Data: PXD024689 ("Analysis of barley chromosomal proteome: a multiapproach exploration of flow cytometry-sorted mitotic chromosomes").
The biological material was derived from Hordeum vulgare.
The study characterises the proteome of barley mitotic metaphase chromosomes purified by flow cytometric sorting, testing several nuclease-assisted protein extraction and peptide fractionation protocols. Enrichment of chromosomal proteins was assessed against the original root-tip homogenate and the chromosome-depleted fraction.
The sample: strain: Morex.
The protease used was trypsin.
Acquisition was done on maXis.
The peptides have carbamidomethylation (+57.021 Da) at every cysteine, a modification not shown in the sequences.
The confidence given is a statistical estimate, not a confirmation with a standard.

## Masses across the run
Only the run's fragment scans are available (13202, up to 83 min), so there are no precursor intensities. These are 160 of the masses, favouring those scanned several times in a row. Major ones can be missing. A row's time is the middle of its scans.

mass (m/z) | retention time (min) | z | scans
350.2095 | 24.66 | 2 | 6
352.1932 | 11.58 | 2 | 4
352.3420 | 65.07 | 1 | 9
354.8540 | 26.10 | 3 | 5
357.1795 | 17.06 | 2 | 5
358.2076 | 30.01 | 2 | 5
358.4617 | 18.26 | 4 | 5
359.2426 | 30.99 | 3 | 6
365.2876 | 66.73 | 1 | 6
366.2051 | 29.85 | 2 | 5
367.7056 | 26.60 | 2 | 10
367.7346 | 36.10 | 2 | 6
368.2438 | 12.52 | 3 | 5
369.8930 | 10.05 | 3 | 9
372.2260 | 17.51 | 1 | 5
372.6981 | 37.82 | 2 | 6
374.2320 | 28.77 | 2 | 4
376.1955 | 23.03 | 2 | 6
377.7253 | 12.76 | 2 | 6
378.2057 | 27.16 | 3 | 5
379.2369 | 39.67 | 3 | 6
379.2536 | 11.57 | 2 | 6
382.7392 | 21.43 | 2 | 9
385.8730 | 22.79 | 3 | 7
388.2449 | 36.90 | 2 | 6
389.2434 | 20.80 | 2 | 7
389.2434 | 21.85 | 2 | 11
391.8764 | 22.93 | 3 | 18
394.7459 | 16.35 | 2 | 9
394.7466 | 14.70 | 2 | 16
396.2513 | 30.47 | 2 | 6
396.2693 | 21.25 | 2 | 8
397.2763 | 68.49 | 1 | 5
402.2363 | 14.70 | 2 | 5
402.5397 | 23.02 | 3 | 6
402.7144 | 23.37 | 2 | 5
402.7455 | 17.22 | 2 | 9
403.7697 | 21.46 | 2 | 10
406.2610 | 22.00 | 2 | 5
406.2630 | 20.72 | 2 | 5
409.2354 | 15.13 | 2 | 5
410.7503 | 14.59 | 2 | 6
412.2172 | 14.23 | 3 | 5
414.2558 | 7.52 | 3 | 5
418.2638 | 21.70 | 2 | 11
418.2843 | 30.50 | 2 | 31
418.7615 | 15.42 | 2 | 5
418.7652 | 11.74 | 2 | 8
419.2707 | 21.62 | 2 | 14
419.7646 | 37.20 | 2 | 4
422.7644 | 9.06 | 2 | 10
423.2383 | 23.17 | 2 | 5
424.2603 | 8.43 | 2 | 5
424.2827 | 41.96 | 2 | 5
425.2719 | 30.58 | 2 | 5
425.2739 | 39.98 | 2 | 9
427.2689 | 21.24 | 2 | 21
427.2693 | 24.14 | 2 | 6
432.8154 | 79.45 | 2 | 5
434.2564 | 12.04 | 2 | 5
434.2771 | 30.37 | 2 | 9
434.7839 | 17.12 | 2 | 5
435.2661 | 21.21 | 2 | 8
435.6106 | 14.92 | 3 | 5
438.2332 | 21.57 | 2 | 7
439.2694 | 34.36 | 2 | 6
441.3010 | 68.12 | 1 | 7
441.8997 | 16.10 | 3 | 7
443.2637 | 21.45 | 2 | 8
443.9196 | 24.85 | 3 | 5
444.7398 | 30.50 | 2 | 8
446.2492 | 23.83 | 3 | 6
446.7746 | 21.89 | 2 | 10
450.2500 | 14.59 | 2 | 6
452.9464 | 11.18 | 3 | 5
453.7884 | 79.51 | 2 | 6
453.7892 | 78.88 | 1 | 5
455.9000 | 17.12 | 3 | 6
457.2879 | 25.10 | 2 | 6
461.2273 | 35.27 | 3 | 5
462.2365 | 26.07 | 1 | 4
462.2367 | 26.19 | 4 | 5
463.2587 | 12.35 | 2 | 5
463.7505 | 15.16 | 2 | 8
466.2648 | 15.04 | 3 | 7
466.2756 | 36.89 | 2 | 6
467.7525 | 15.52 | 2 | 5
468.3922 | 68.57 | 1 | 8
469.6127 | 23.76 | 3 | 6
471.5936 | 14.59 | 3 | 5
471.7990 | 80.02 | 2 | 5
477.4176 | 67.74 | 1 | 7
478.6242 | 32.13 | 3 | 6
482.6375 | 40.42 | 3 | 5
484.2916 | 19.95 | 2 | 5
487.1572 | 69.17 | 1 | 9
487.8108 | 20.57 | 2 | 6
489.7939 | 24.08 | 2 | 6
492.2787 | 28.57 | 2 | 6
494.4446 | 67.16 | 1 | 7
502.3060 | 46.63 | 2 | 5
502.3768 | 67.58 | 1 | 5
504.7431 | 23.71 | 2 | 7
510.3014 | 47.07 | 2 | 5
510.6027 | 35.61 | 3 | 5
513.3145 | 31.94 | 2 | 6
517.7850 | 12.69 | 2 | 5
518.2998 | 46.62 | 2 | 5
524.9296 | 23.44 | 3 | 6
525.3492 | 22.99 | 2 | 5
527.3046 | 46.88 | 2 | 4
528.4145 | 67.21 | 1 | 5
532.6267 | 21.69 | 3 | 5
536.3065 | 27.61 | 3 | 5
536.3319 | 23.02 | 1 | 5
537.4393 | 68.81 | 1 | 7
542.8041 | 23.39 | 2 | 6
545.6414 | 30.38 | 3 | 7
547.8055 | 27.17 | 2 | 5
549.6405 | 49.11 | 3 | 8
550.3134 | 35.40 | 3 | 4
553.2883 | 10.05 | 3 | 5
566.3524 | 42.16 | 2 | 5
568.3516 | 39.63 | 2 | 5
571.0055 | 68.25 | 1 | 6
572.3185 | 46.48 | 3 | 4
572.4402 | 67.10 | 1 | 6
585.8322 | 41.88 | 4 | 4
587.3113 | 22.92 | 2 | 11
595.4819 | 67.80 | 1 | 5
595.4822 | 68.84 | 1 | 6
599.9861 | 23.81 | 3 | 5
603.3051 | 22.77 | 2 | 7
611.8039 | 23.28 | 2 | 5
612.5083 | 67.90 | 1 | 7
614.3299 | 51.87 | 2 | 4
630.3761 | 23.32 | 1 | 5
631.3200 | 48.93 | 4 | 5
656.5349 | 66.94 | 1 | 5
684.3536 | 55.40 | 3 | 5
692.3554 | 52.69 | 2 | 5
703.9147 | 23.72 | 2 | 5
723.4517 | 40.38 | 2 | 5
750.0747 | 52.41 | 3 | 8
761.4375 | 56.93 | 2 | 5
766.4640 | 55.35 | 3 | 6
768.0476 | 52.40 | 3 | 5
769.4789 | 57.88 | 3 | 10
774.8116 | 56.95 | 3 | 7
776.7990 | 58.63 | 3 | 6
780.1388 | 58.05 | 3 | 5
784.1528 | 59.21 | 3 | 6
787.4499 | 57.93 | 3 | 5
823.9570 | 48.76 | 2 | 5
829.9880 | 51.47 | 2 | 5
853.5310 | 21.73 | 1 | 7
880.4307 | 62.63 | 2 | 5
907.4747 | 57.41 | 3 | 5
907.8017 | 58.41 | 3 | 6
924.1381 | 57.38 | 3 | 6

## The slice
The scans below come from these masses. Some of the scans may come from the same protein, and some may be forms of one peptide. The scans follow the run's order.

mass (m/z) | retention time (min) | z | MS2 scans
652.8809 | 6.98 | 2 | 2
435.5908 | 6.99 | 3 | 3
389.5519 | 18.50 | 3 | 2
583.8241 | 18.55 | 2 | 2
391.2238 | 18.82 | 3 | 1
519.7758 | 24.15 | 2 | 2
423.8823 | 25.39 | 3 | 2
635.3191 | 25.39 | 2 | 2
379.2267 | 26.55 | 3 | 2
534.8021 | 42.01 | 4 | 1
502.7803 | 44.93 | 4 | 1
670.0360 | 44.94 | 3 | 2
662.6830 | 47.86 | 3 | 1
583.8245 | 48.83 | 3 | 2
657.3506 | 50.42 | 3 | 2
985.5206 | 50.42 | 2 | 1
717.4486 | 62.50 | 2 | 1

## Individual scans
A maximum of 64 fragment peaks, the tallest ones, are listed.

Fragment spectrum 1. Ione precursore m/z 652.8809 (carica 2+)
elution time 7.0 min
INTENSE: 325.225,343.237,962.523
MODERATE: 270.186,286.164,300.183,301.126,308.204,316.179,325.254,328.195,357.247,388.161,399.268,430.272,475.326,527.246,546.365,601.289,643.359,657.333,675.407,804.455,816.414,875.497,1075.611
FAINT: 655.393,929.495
Marked peaks:
325.225 b(3)-H2O
343.237 b(3)
430.272 b(4)
475.326 y(4)
546.365 y(5)
675.407 y(6)
804.455 y(7)
875.497 y(8)
962.523 y(9)
1075.611 y(10)
Interpretation: TKLSAEEASKIK (0.99)

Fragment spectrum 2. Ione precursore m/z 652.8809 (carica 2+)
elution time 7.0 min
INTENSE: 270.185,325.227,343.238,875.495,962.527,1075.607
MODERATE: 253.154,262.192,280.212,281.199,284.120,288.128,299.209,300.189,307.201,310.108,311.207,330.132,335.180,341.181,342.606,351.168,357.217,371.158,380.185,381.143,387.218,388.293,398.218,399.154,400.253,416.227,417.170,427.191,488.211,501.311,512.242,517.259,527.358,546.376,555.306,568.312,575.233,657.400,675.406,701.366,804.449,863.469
The same precursor as scan 1 and at about the same time. The peaks in common include that scan's b(3), y(5), y(6), y(7), y(8), y(9) and y(10).
Marked peaks:
325.227 b(3)-H2O
330.132 internal AEE
343.238 b(3)
388.293 y(3)
501.311 b(5)
546.376 y(5)
657.400 y(6)-H2O
675.406 y(6)
804.449 y(7)
875.495 y(8)
962.527 y(9)
1075.607 y(10)
Interpretation: TKLSAEEASKIK (0.99)

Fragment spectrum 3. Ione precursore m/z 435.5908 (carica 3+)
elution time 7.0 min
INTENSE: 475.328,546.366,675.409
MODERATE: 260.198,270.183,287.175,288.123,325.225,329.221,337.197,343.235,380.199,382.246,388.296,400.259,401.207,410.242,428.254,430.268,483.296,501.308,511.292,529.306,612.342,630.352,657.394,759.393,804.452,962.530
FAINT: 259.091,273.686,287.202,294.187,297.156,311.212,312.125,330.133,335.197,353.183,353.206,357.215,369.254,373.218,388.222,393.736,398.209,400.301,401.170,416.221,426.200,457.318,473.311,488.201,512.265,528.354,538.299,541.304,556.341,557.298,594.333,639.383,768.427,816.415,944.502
The same neutral mass as scan 1, at another charge and at about the same time. The peaks in common include scan 1's b(3), b(4), y(4), y(5), y(6), y(7) and y(9).
Marked peaks:
260.198 y(2)
273.686 y(5) 2+
287.175 internal ASK
288.123 internal SAE
311.212 internal KLS-H2O
325.225 b(3)-H2O
329.221 internal KLS
330.133 internal AEE
343.235 b(3)
380.199 b(7) 2+
388.296 y(3)
400.259 internal KLSA
401.170 internal AEEA
401.207 internal LSAE
416.221 internal EASK
430.268 b(4)
457.318 y(4)-H2O
473.311 a(5)
475.328 y(4)
483.296 b(5)-H2O
501.308 b(5)
528.354 y(5)-H2O
529.306 y(10)-H2O 2+
546.366 y(5)
612.342 b(6)-H2O
630.352 b(6)
657.394 y(6)-H2O
675.409 y(6)
759.393 b(7)
804.452 y(7)
944.502 y(9)-H2O
962.530 y(9)
Interpretation: TKLSAEEASKIK (0.99)

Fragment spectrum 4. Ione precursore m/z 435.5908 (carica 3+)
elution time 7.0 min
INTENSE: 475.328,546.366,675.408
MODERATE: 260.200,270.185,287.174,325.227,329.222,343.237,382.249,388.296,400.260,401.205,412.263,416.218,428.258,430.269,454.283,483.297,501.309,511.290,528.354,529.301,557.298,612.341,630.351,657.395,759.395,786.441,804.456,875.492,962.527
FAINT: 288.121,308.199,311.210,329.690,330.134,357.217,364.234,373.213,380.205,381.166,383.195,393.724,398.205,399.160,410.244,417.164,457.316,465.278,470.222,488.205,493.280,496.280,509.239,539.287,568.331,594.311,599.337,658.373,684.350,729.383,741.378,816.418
The same precursor as scan 3 and at about the same time. The peaks in common include scan 3's b(7) 2+, y(2), y(3), y(4), y(5), y(6), y(7) and y(9).
Marked peaks:
260.200 y(2)
287.174 internal ASK
288.121 internal SAE
311.210 internal KLS-H2O
325.227 b(3)-H2O
329.222 internal KLS
330.134 internal AEE
343.237 b(3)
380.205 b(7) 2+
388.296 y(3)
393.724 y(7)-H2O 2+
400.260 internal KLSA
401.205 internal LSAE
412.263 b(4)-H2O
416.218 internal EASK
417.164 internal SAEE
430.269 b(4)
457.316 y(4)-H2O
475.328 y(4)
483.297 b(5)-H2O
501.309 b(5)
528.354 y(5)-H2O
529.301 y(10)-H2O 2+
546.366 y(5)
612.341 b(6)-H2O
630.351 b(6)
657.395 y(6)-H2O
675.408 y(6)
759.395 b(7)
786.441 y(7)-H2O
804.456 y(7)
875.492 y(8)
962.527 y(9)
Interpretation: TKLSAEEASKIK (0.99)

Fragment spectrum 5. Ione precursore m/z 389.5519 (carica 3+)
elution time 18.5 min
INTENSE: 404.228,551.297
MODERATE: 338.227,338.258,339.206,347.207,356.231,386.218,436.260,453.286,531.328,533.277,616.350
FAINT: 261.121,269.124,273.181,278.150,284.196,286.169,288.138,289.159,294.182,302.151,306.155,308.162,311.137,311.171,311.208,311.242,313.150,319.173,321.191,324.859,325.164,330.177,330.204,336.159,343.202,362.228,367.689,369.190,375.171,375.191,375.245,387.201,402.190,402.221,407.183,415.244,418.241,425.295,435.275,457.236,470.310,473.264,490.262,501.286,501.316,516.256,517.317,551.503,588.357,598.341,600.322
Marked peaks:
330.177 y(3)-NH3
339.206 b(3)-NH3
347.207 y(3)
356.231 b(3)
375.171 internal NPY
386.218 y(4)-H2O
387.201 y(4)-NH3
404.228 y(4)
435.275 b(4)-H2O
436.260 b(4)-NH3
453.286 b(4)
551.297 y(5)
588.357 a(5)
598.341 b(5)-H2O
616.350 b(5)
Interpretation: KLNPYFGTAR (0.99)

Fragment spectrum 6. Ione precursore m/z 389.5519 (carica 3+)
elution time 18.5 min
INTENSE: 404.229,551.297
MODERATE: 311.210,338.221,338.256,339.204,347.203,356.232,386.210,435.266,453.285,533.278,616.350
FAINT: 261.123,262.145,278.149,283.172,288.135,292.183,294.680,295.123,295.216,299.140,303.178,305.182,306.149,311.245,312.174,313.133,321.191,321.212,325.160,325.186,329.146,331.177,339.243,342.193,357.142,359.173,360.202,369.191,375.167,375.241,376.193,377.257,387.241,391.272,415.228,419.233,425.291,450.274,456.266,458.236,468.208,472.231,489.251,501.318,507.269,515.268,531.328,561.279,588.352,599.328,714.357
Same precursor as scan 5 and at about the same time. Recurring here: that scan's b(3), b(4), b(5), y(3), y(4) and y(5).
Marked peaks:
261.123 internal PY
288.135 internal FGT-H2O
306.149 internal FGT
325.186 internal LNP
338.221 b(3)-H2O
339.204 b(3)-NH3
347.203 y(3)
356.232 b(3)
375.167 internal NPY
404.229 y(4)
425.291 a(4)
453.285 b(4)
551.297 y(5)
588.352 a(5)
599.328 b(5)-NH3
616.350 b(5)
714.357 y(6)
Interpretation: KLNPYFGTAR (0.98)

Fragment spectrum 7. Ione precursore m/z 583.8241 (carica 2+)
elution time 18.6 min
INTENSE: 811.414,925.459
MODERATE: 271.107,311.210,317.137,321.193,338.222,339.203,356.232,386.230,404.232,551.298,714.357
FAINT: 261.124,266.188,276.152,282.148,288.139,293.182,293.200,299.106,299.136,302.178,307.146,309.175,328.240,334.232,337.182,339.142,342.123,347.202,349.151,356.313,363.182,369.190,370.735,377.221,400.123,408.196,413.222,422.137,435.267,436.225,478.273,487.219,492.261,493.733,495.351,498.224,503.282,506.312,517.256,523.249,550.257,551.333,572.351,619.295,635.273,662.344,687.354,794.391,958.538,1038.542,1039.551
The same neutral mass as scan 5, in a different charge state and at about the same time. Shared peaks include that scan's b(3), y(3), y(4) and y(5).
Marked peaks:
261.124 internal PY
276.152 y(5) 2+
328.240 a(3)
338.222 b(3)-H2O
339.203 b(3)-NH3
347.202 y(3)
356.232 b(3)
404.232 y(4)
408.196 internal PYF
435.267 b(4)-H2O
551.298 y(5)
714.357 y(6)
794.391 y(7)-NH3
811.414 y(7)
925.459 y(8)
1038.542 y(9)
Interpretation: KLNPYFGTAR (0.99)

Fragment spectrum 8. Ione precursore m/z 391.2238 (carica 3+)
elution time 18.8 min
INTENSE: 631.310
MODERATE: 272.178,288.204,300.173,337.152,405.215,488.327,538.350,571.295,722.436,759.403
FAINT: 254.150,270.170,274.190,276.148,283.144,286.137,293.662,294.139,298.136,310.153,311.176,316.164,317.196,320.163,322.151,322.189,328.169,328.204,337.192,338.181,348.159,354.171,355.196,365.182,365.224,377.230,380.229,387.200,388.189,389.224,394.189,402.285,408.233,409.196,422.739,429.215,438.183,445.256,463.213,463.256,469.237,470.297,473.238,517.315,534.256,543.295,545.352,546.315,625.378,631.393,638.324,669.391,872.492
Marked peaks:
272.178 a(2)
300.173 b(2)
387.200 y(3)-H2O
388.189 y(3)-NH3
405.215 y(3)
534.256 y(4)
631.310 y(5)
759.403 y(6)
872.492 y(7)
Interpretation: IWLKPETER (0.95)

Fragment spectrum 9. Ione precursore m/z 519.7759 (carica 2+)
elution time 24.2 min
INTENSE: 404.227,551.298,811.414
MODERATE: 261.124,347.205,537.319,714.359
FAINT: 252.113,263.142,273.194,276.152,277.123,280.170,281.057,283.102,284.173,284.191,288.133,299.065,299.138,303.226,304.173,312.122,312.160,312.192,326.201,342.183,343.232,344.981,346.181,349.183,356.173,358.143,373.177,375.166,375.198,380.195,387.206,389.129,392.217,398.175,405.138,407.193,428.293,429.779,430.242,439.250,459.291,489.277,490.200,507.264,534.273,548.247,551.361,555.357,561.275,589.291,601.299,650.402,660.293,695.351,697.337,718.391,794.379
Against scan 7, the neutral mass is about 128.10 Da lighter. Recurring here: that scan's y(3), y(4), y(5), y(5) 2+, y(6) and y(7).
Marked peaks:
261.124 internal PY
276.152 y(5) 2+
347.205 y(3)
375.166 internal NPY
404.227 y(4)
534.273 y(5)-NH3
551.298 y(5)
697.337 y(6)-NH3
714.359 y(6)
811.414 y(7)
Interpretation: LNPYFGTAR (0.99)

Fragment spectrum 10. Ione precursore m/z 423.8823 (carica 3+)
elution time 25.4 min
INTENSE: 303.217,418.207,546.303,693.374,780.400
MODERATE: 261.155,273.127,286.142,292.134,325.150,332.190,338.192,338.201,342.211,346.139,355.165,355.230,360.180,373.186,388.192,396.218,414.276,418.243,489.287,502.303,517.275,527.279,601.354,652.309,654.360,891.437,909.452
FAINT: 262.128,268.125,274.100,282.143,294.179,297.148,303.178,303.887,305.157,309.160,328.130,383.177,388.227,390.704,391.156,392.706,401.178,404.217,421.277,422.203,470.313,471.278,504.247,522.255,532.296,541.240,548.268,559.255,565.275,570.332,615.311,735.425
Marked peaks:
286.142 internal GVE
292.134 internal SFG
303.217 y(2)
390.704 y(7) 2+
418.207 prec-NH3 3+
418.243 y(3)
471.278 y(4)-H2O
489.287 y(4)
546.303 y(5)
559.255 b(6)-H2O
693.374 y(6)
780.400 y(7)
891.437 y(8)-H2O
909.452 y(8)
Interpretation: GFGVESFGADRK (0.99)

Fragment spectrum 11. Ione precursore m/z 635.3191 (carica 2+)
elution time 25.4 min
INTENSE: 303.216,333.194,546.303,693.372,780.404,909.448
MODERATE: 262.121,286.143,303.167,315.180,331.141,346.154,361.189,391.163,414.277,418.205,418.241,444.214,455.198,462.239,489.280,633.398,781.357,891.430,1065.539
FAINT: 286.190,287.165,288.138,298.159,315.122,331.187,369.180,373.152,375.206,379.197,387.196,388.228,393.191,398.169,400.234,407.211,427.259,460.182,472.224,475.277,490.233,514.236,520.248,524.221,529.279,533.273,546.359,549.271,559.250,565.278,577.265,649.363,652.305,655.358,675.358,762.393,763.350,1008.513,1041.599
The same neutral mass as scan 10, in a different charge state and at about the same time. Recurring here: scan 10's y(2), y(3), y(4), y(5), y(6), y(7) and y(8).
Marked peaks:
262.121 b(3)
286.143 internal GVE
286.190 y(2)-NH3
303.216 y(2)
333.194 a(4)
361.189 b(4)
391.163 internal FGAD
400.234 y(3)-H2O
418.241 y(3)
462.239 a(5)
472.224 b(5)-H2O
489.280 y(4)
490.233 b(5)
529.279 y(5)-NH3
533.273 y(10) 2+
546.303 y(5)
549.271 a(6)
559.250 b(6)-H2O
577.265 b(6)
675.358 y(6)-H2O
693.372 y(6)
762.393 y(7)-H2O
763.350 b(8)-H2O
780.404 y(7)
781.357 b(8)
891.430 y(8)-H2O
909.448 y(8)
1008.513 y(9)
1065.539 y(10)
Interpretation: GFGVESFGADRK (0.99)

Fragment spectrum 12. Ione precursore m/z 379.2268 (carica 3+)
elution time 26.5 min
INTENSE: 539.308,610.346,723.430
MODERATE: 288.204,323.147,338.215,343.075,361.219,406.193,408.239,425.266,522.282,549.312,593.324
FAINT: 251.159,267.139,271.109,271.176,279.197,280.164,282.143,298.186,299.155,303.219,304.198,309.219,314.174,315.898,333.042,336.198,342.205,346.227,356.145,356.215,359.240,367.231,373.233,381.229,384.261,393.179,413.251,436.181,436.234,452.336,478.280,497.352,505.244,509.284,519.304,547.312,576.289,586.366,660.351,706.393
Marked peaks:
271.176 y(2)-NH3
288.204 y(2)
323.147 internal ANH
342.205 internal VEL
408.239 y(3)-NH3
425.266 y(3)
436.234 internal IANH
522.282 y(4)-NH3
539.308 y(4)
593.324 y(5)-NH3
610.346 y(5)
723.430 y(6)
Interpretation: AVELIANHLR (0.99)

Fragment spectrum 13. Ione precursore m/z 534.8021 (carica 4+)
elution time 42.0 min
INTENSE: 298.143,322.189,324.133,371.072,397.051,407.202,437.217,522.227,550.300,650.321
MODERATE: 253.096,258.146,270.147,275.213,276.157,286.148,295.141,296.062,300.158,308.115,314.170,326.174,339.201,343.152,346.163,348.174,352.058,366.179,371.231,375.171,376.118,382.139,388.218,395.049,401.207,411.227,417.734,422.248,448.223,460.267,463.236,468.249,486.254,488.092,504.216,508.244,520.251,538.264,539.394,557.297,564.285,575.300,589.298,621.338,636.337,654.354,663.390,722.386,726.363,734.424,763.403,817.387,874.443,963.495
Marked peaks:
258.146 y(2)-H2O
270.147 internal ATP
276.157 y(2)
298.143 internal PAE
300.158 internal DLA
322.189 internal LAH
324.133 internal AHD
366.179 internal HDL
371.231 internal ELK
375.171 internal KDM
376.118 internal DME
401.207 internal DLAT
407.202 y(3)
411.227 internal PAEL
437.217 internal LAHD
504.216 y(4)-H2O
522.227 y(4)
539.394 b(5)
650.321 y(5)
654.354 internal PAELKD
763.403 y(6)
874.443 y(7)-H2O
963.495 y(8)
Interpretation: KLILAHDLATPAELKDMEK (0.90)

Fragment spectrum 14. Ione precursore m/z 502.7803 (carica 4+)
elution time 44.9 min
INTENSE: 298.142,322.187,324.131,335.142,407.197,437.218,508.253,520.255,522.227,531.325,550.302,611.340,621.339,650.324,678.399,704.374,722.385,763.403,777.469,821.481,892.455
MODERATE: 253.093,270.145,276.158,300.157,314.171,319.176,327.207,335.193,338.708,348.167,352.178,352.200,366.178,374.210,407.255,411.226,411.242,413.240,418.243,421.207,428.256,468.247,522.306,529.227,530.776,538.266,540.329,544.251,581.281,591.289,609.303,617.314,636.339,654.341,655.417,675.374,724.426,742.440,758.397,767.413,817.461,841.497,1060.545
Against scan 13, the neutral mass is about 128.09 Da lighter. Shared peaks include scan 13's y(2), y(3), y(4), y(5) and y(6).
Marked peaks:
276.158 y(2)
407.197 y(3)
522.227 y(4)
530.776 y(9) 2+
621.339 b(17) 3+
650.324 y(5)
763.403 y(6)
892.455 y(7)
1060.545 y(9)
Interpretation: LILAHDLATPAELKDMEK (0.90)

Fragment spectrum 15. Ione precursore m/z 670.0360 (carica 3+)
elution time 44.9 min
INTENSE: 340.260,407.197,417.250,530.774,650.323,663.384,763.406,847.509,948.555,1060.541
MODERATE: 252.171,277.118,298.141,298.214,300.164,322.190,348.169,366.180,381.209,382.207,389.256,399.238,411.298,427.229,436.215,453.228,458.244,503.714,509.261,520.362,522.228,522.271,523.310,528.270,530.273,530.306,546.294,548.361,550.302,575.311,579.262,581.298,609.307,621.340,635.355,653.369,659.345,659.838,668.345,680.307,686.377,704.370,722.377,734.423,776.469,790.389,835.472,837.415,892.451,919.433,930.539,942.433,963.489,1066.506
The same neutral mass as scan 14, in a different charge state and at about the same time. Shared peaks include that scan's y(3), y(4), y(5), y(6), y(7), y(9) and y(9) 2+.
Marked peaks:
298.141 internal PAE
298.214 internal ILA
322.190 internal LAH
340.260 b(3)
366.180 internal HDL
382.207 y(6) 2+
407.197 y(3)
411.298 b(4)
520.362 a(5)
522.228 y(4)
523.310 b(10) 2+
530.774 y(9) 2+
548.361 b(5)
581.298 y(10) 2+
650.323 y(5)
663.384 b(6)
763.406 y(6)
776.469 b(7)
847.509 b(8)
892.451 y(7)
930.539 b(9)-H2O
948.555 b(9)
963.489 y(8)
1060.541 y(9)
Interpretation: LILAHDLATPAELKDMEK (0.99)

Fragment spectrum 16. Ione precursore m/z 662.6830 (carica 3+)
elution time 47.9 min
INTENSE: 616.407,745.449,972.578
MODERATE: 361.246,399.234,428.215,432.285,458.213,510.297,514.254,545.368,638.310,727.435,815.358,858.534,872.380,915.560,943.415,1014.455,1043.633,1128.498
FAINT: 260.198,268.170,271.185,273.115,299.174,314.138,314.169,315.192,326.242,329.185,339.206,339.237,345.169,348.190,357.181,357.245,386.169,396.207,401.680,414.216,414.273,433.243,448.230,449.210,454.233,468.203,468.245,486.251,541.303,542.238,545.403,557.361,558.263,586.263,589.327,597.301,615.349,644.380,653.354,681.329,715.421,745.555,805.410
Marked peaks:
260.198 y(2)
299.174 internal AGGL
357.181 internal GGLE
361.246 y(3)
414.273 y(4)-H2O
432.285 y(4)
468.203 internal IGHC
542.238 b(5)
545.368 y(5)
616.407 y(6)
727.435 y(7)-H2O
745.449 y(7)
815.358 b(7)
858.534 y(8)
872.380 b(8)
915.560 y(9)
943.415 b(9)
972.578 y(10)
1014.455 b(10)
1128.498 b(12)
Interpretation: SM[Oxidation]IGHCLGAAGGLEAIATIK (0.98)

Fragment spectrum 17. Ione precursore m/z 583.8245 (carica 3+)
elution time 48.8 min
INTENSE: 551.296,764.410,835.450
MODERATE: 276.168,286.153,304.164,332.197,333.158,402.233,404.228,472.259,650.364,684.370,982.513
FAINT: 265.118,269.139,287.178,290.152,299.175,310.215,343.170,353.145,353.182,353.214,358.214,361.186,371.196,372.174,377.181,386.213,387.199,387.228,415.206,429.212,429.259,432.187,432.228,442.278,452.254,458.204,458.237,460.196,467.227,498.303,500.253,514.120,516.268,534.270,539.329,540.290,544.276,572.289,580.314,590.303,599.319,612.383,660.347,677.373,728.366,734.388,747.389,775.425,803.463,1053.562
Marked peaks: nothing assigned
Interpretation: none found

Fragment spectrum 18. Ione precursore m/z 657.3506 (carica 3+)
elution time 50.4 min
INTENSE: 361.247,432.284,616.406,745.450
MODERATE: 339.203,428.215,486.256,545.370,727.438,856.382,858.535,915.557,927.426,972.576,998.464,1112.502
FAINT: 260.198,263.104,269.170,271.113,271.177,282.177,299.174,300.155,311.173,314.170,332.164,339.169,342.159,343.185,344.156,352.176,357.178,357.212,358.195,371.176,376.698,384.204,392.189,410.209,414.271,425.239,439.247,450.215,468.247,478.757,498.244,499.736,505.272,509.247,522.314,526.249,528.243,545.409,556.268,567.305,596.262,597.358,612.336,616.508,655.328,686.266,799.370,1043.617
Compared with scan 16, the neutral mass is about 16.00 Da lighter. The peaks in common include that scan's y(3), y(4), y(5), y(6), y(7), y(8), y(9) and y(10). Shifted by that mass: scan 16's b(5) to 526.249, b(7) to 799.370, b(8) to 856.382, b(9) to 927.426, b(10) to 998.464.
Marked peaks:
260.198 y(2)
299.174 internal AGGL
300.155 internal GLE
332.164 b(3)
357.178 internal GGLE
361.247 y(3)
371.176 b(4)-H2O
414.271 y(4)-H2O
432.284 y(4)
499.736 b(10) 2+
522.314 y(11) 2+
526.249 b(5)
528.243 b(11) 2+
545.370 y(5)
616.406 y(6)
727.438 y(7)-H2O
745.450 y(7)
799.370 b(7)
856.382 b(8)
858.535 y(8)
915.557 y(9)
927.426 b(9)
972.576 y(10)
998.464 b(10)
1043.617 y(11)
1112.502 b(12)
Interpretation: SMIGHCLGAAGGLEAIATIK (0.99)

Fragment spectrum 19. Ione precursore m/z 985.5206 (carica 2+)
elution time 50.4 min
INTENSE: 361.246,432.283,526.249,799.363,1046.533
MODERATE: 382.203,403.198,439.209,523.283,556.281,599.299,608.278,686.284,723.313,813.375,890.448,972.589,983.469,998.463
Same neutral mass as scan 18, at another charge and at about the same time. Recurring here: that scan's b(5), b(7), b(10), y(3), y(4) and y(10).
Marked peaks:
361.246 y(3)
432.283 y(4)
526.249 b(5)
686.284 b(6)
799.363 b(7)
972.589 y(10)
998.463 b(10)
Interpretation: SMIGHCLGAAGGLEAIATIK (0.90)

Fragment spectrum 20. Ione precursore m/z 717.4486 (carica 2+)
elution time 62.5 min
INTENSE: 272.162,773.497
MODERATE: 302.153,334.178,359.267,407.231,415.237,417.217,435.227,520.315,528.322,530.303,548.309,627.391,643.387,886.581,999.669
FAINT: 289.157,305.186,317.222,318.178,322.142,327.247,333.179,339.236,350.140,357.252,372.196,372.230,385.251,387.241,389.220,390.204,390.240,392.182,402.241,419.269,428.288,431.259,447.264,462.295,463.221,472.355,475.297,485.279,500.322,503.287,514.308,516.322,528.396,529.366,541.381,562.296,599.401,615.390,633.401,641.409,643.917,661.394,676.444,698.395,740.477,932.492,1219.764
Marked peaks:
272.162 b(3)
302.153 internal PGF
334.178 internal LGY
359.267 y(3)
390.240 internal YLL
407.231 a(4)
415.237 internal LPGF
417.217 b(4)-H2O
435.227 b(4)
447.264 internal LGYL
472.355 y(4)
520.315 a(5)
528.322 internal PGFIL
530.303 b(5)-H2O
548.309 b(5)
627.391 internal PGFILV
633.401 a(6)
643.387 b(6)-H2O
661.394 b(6)
676.444 y(6)
773.497 y(7)
886.581 y(8)
999.669 y(9)
1219.764 y(11)
Interpretation: TLGYLLPGFILVK (0.99)

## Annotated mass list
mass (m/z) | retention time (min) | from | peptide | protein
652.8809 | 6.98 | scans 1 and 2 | TKLSAEEASKIK | Predicted protein (F2D4A4)
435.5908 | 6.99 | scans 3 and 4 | TKLSAEEASKIK | Predicted protein (F2D4A4)
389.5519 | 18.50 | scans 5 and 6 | KLNPYFGTAR | Predicted protein (F2D4A4)
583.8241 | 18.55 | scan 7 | KLNPYFGTAR | Predicted protein (F2D4A4)
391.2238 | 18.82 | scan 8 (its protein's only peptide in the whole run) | IWLKPETER | 60S ribosome subunit biogenesis protein NIP7 homolog (F2D6B9) (rests on one peptide)
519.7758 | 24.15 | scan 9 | LNPYFGTAR | Predicted protein (F2D4A4)
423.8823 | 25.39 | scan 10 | GFGVESFGADRK | Pyruvate dehydrogenase E1 component subunit alpha (A0A8I6YDS2)
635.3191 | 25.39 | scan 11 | GFGVESFGADRK | Pyruvate dehydrogenase E1 component subunit alpha (A0A8I6YDS2)
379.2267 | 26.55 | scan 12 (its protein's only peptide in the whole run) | AVELIANHLR | K Homology domain-containing protein (A0A8I6Y5M4) (rests on one peptide)
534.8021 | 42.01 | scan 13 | KLILAHDLATPAELKDMEK | Pyruvate dehydrogenase E1 component subunit alpha (A0A8I6YDS2)
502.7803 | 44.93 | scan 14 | LILAHDLATPAELKDMEK | Pyruvate dehydrogenase E1 component subunit alpha (A0A8I6YDS2)
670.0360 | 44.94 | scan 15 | LILAHDLATPAELKDMEK | Pyruvate dehydrogenase E1 component subunit alpha (A0A8I6YDS2)
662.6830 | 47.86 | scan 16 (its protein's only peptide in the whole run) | SM[Oxidation]IGHCLGAAGGLEAIATIK | KAS12 (rests on one peptide)
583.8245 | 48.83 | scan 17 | unlabelled | -
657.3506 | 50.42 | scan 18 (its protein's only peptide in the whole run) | SMIGHCLGAAGGLEAIATIK | KAS12 (rests on one peptide)
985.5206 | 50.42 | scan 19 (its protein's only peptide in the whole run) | SMIGHCLGAAGGLEAIATIK | KAS12 (rests on one peptide)
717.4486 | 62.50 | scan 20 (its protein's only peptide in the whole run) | TLGYLLPGFILVK | RNA helicase (F2DYS1) (rests on one peptide)

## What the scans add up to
- Scans 1, 2, 3, 4, 5, 6, 7 and 9: 3 peptides of Predicted protein (F2D4A4). These scans cover residues 331-340 and 363-374 of its 404 residues.
- Scans 10, 11, 13, 14 and 15: 3 peptides of Pyruvate dehydrogenase E1 component subunit alpha (LOC123401669, A0A8I6YDS2). These scans cover residues 320-338 and 370-381 of its 388 residues.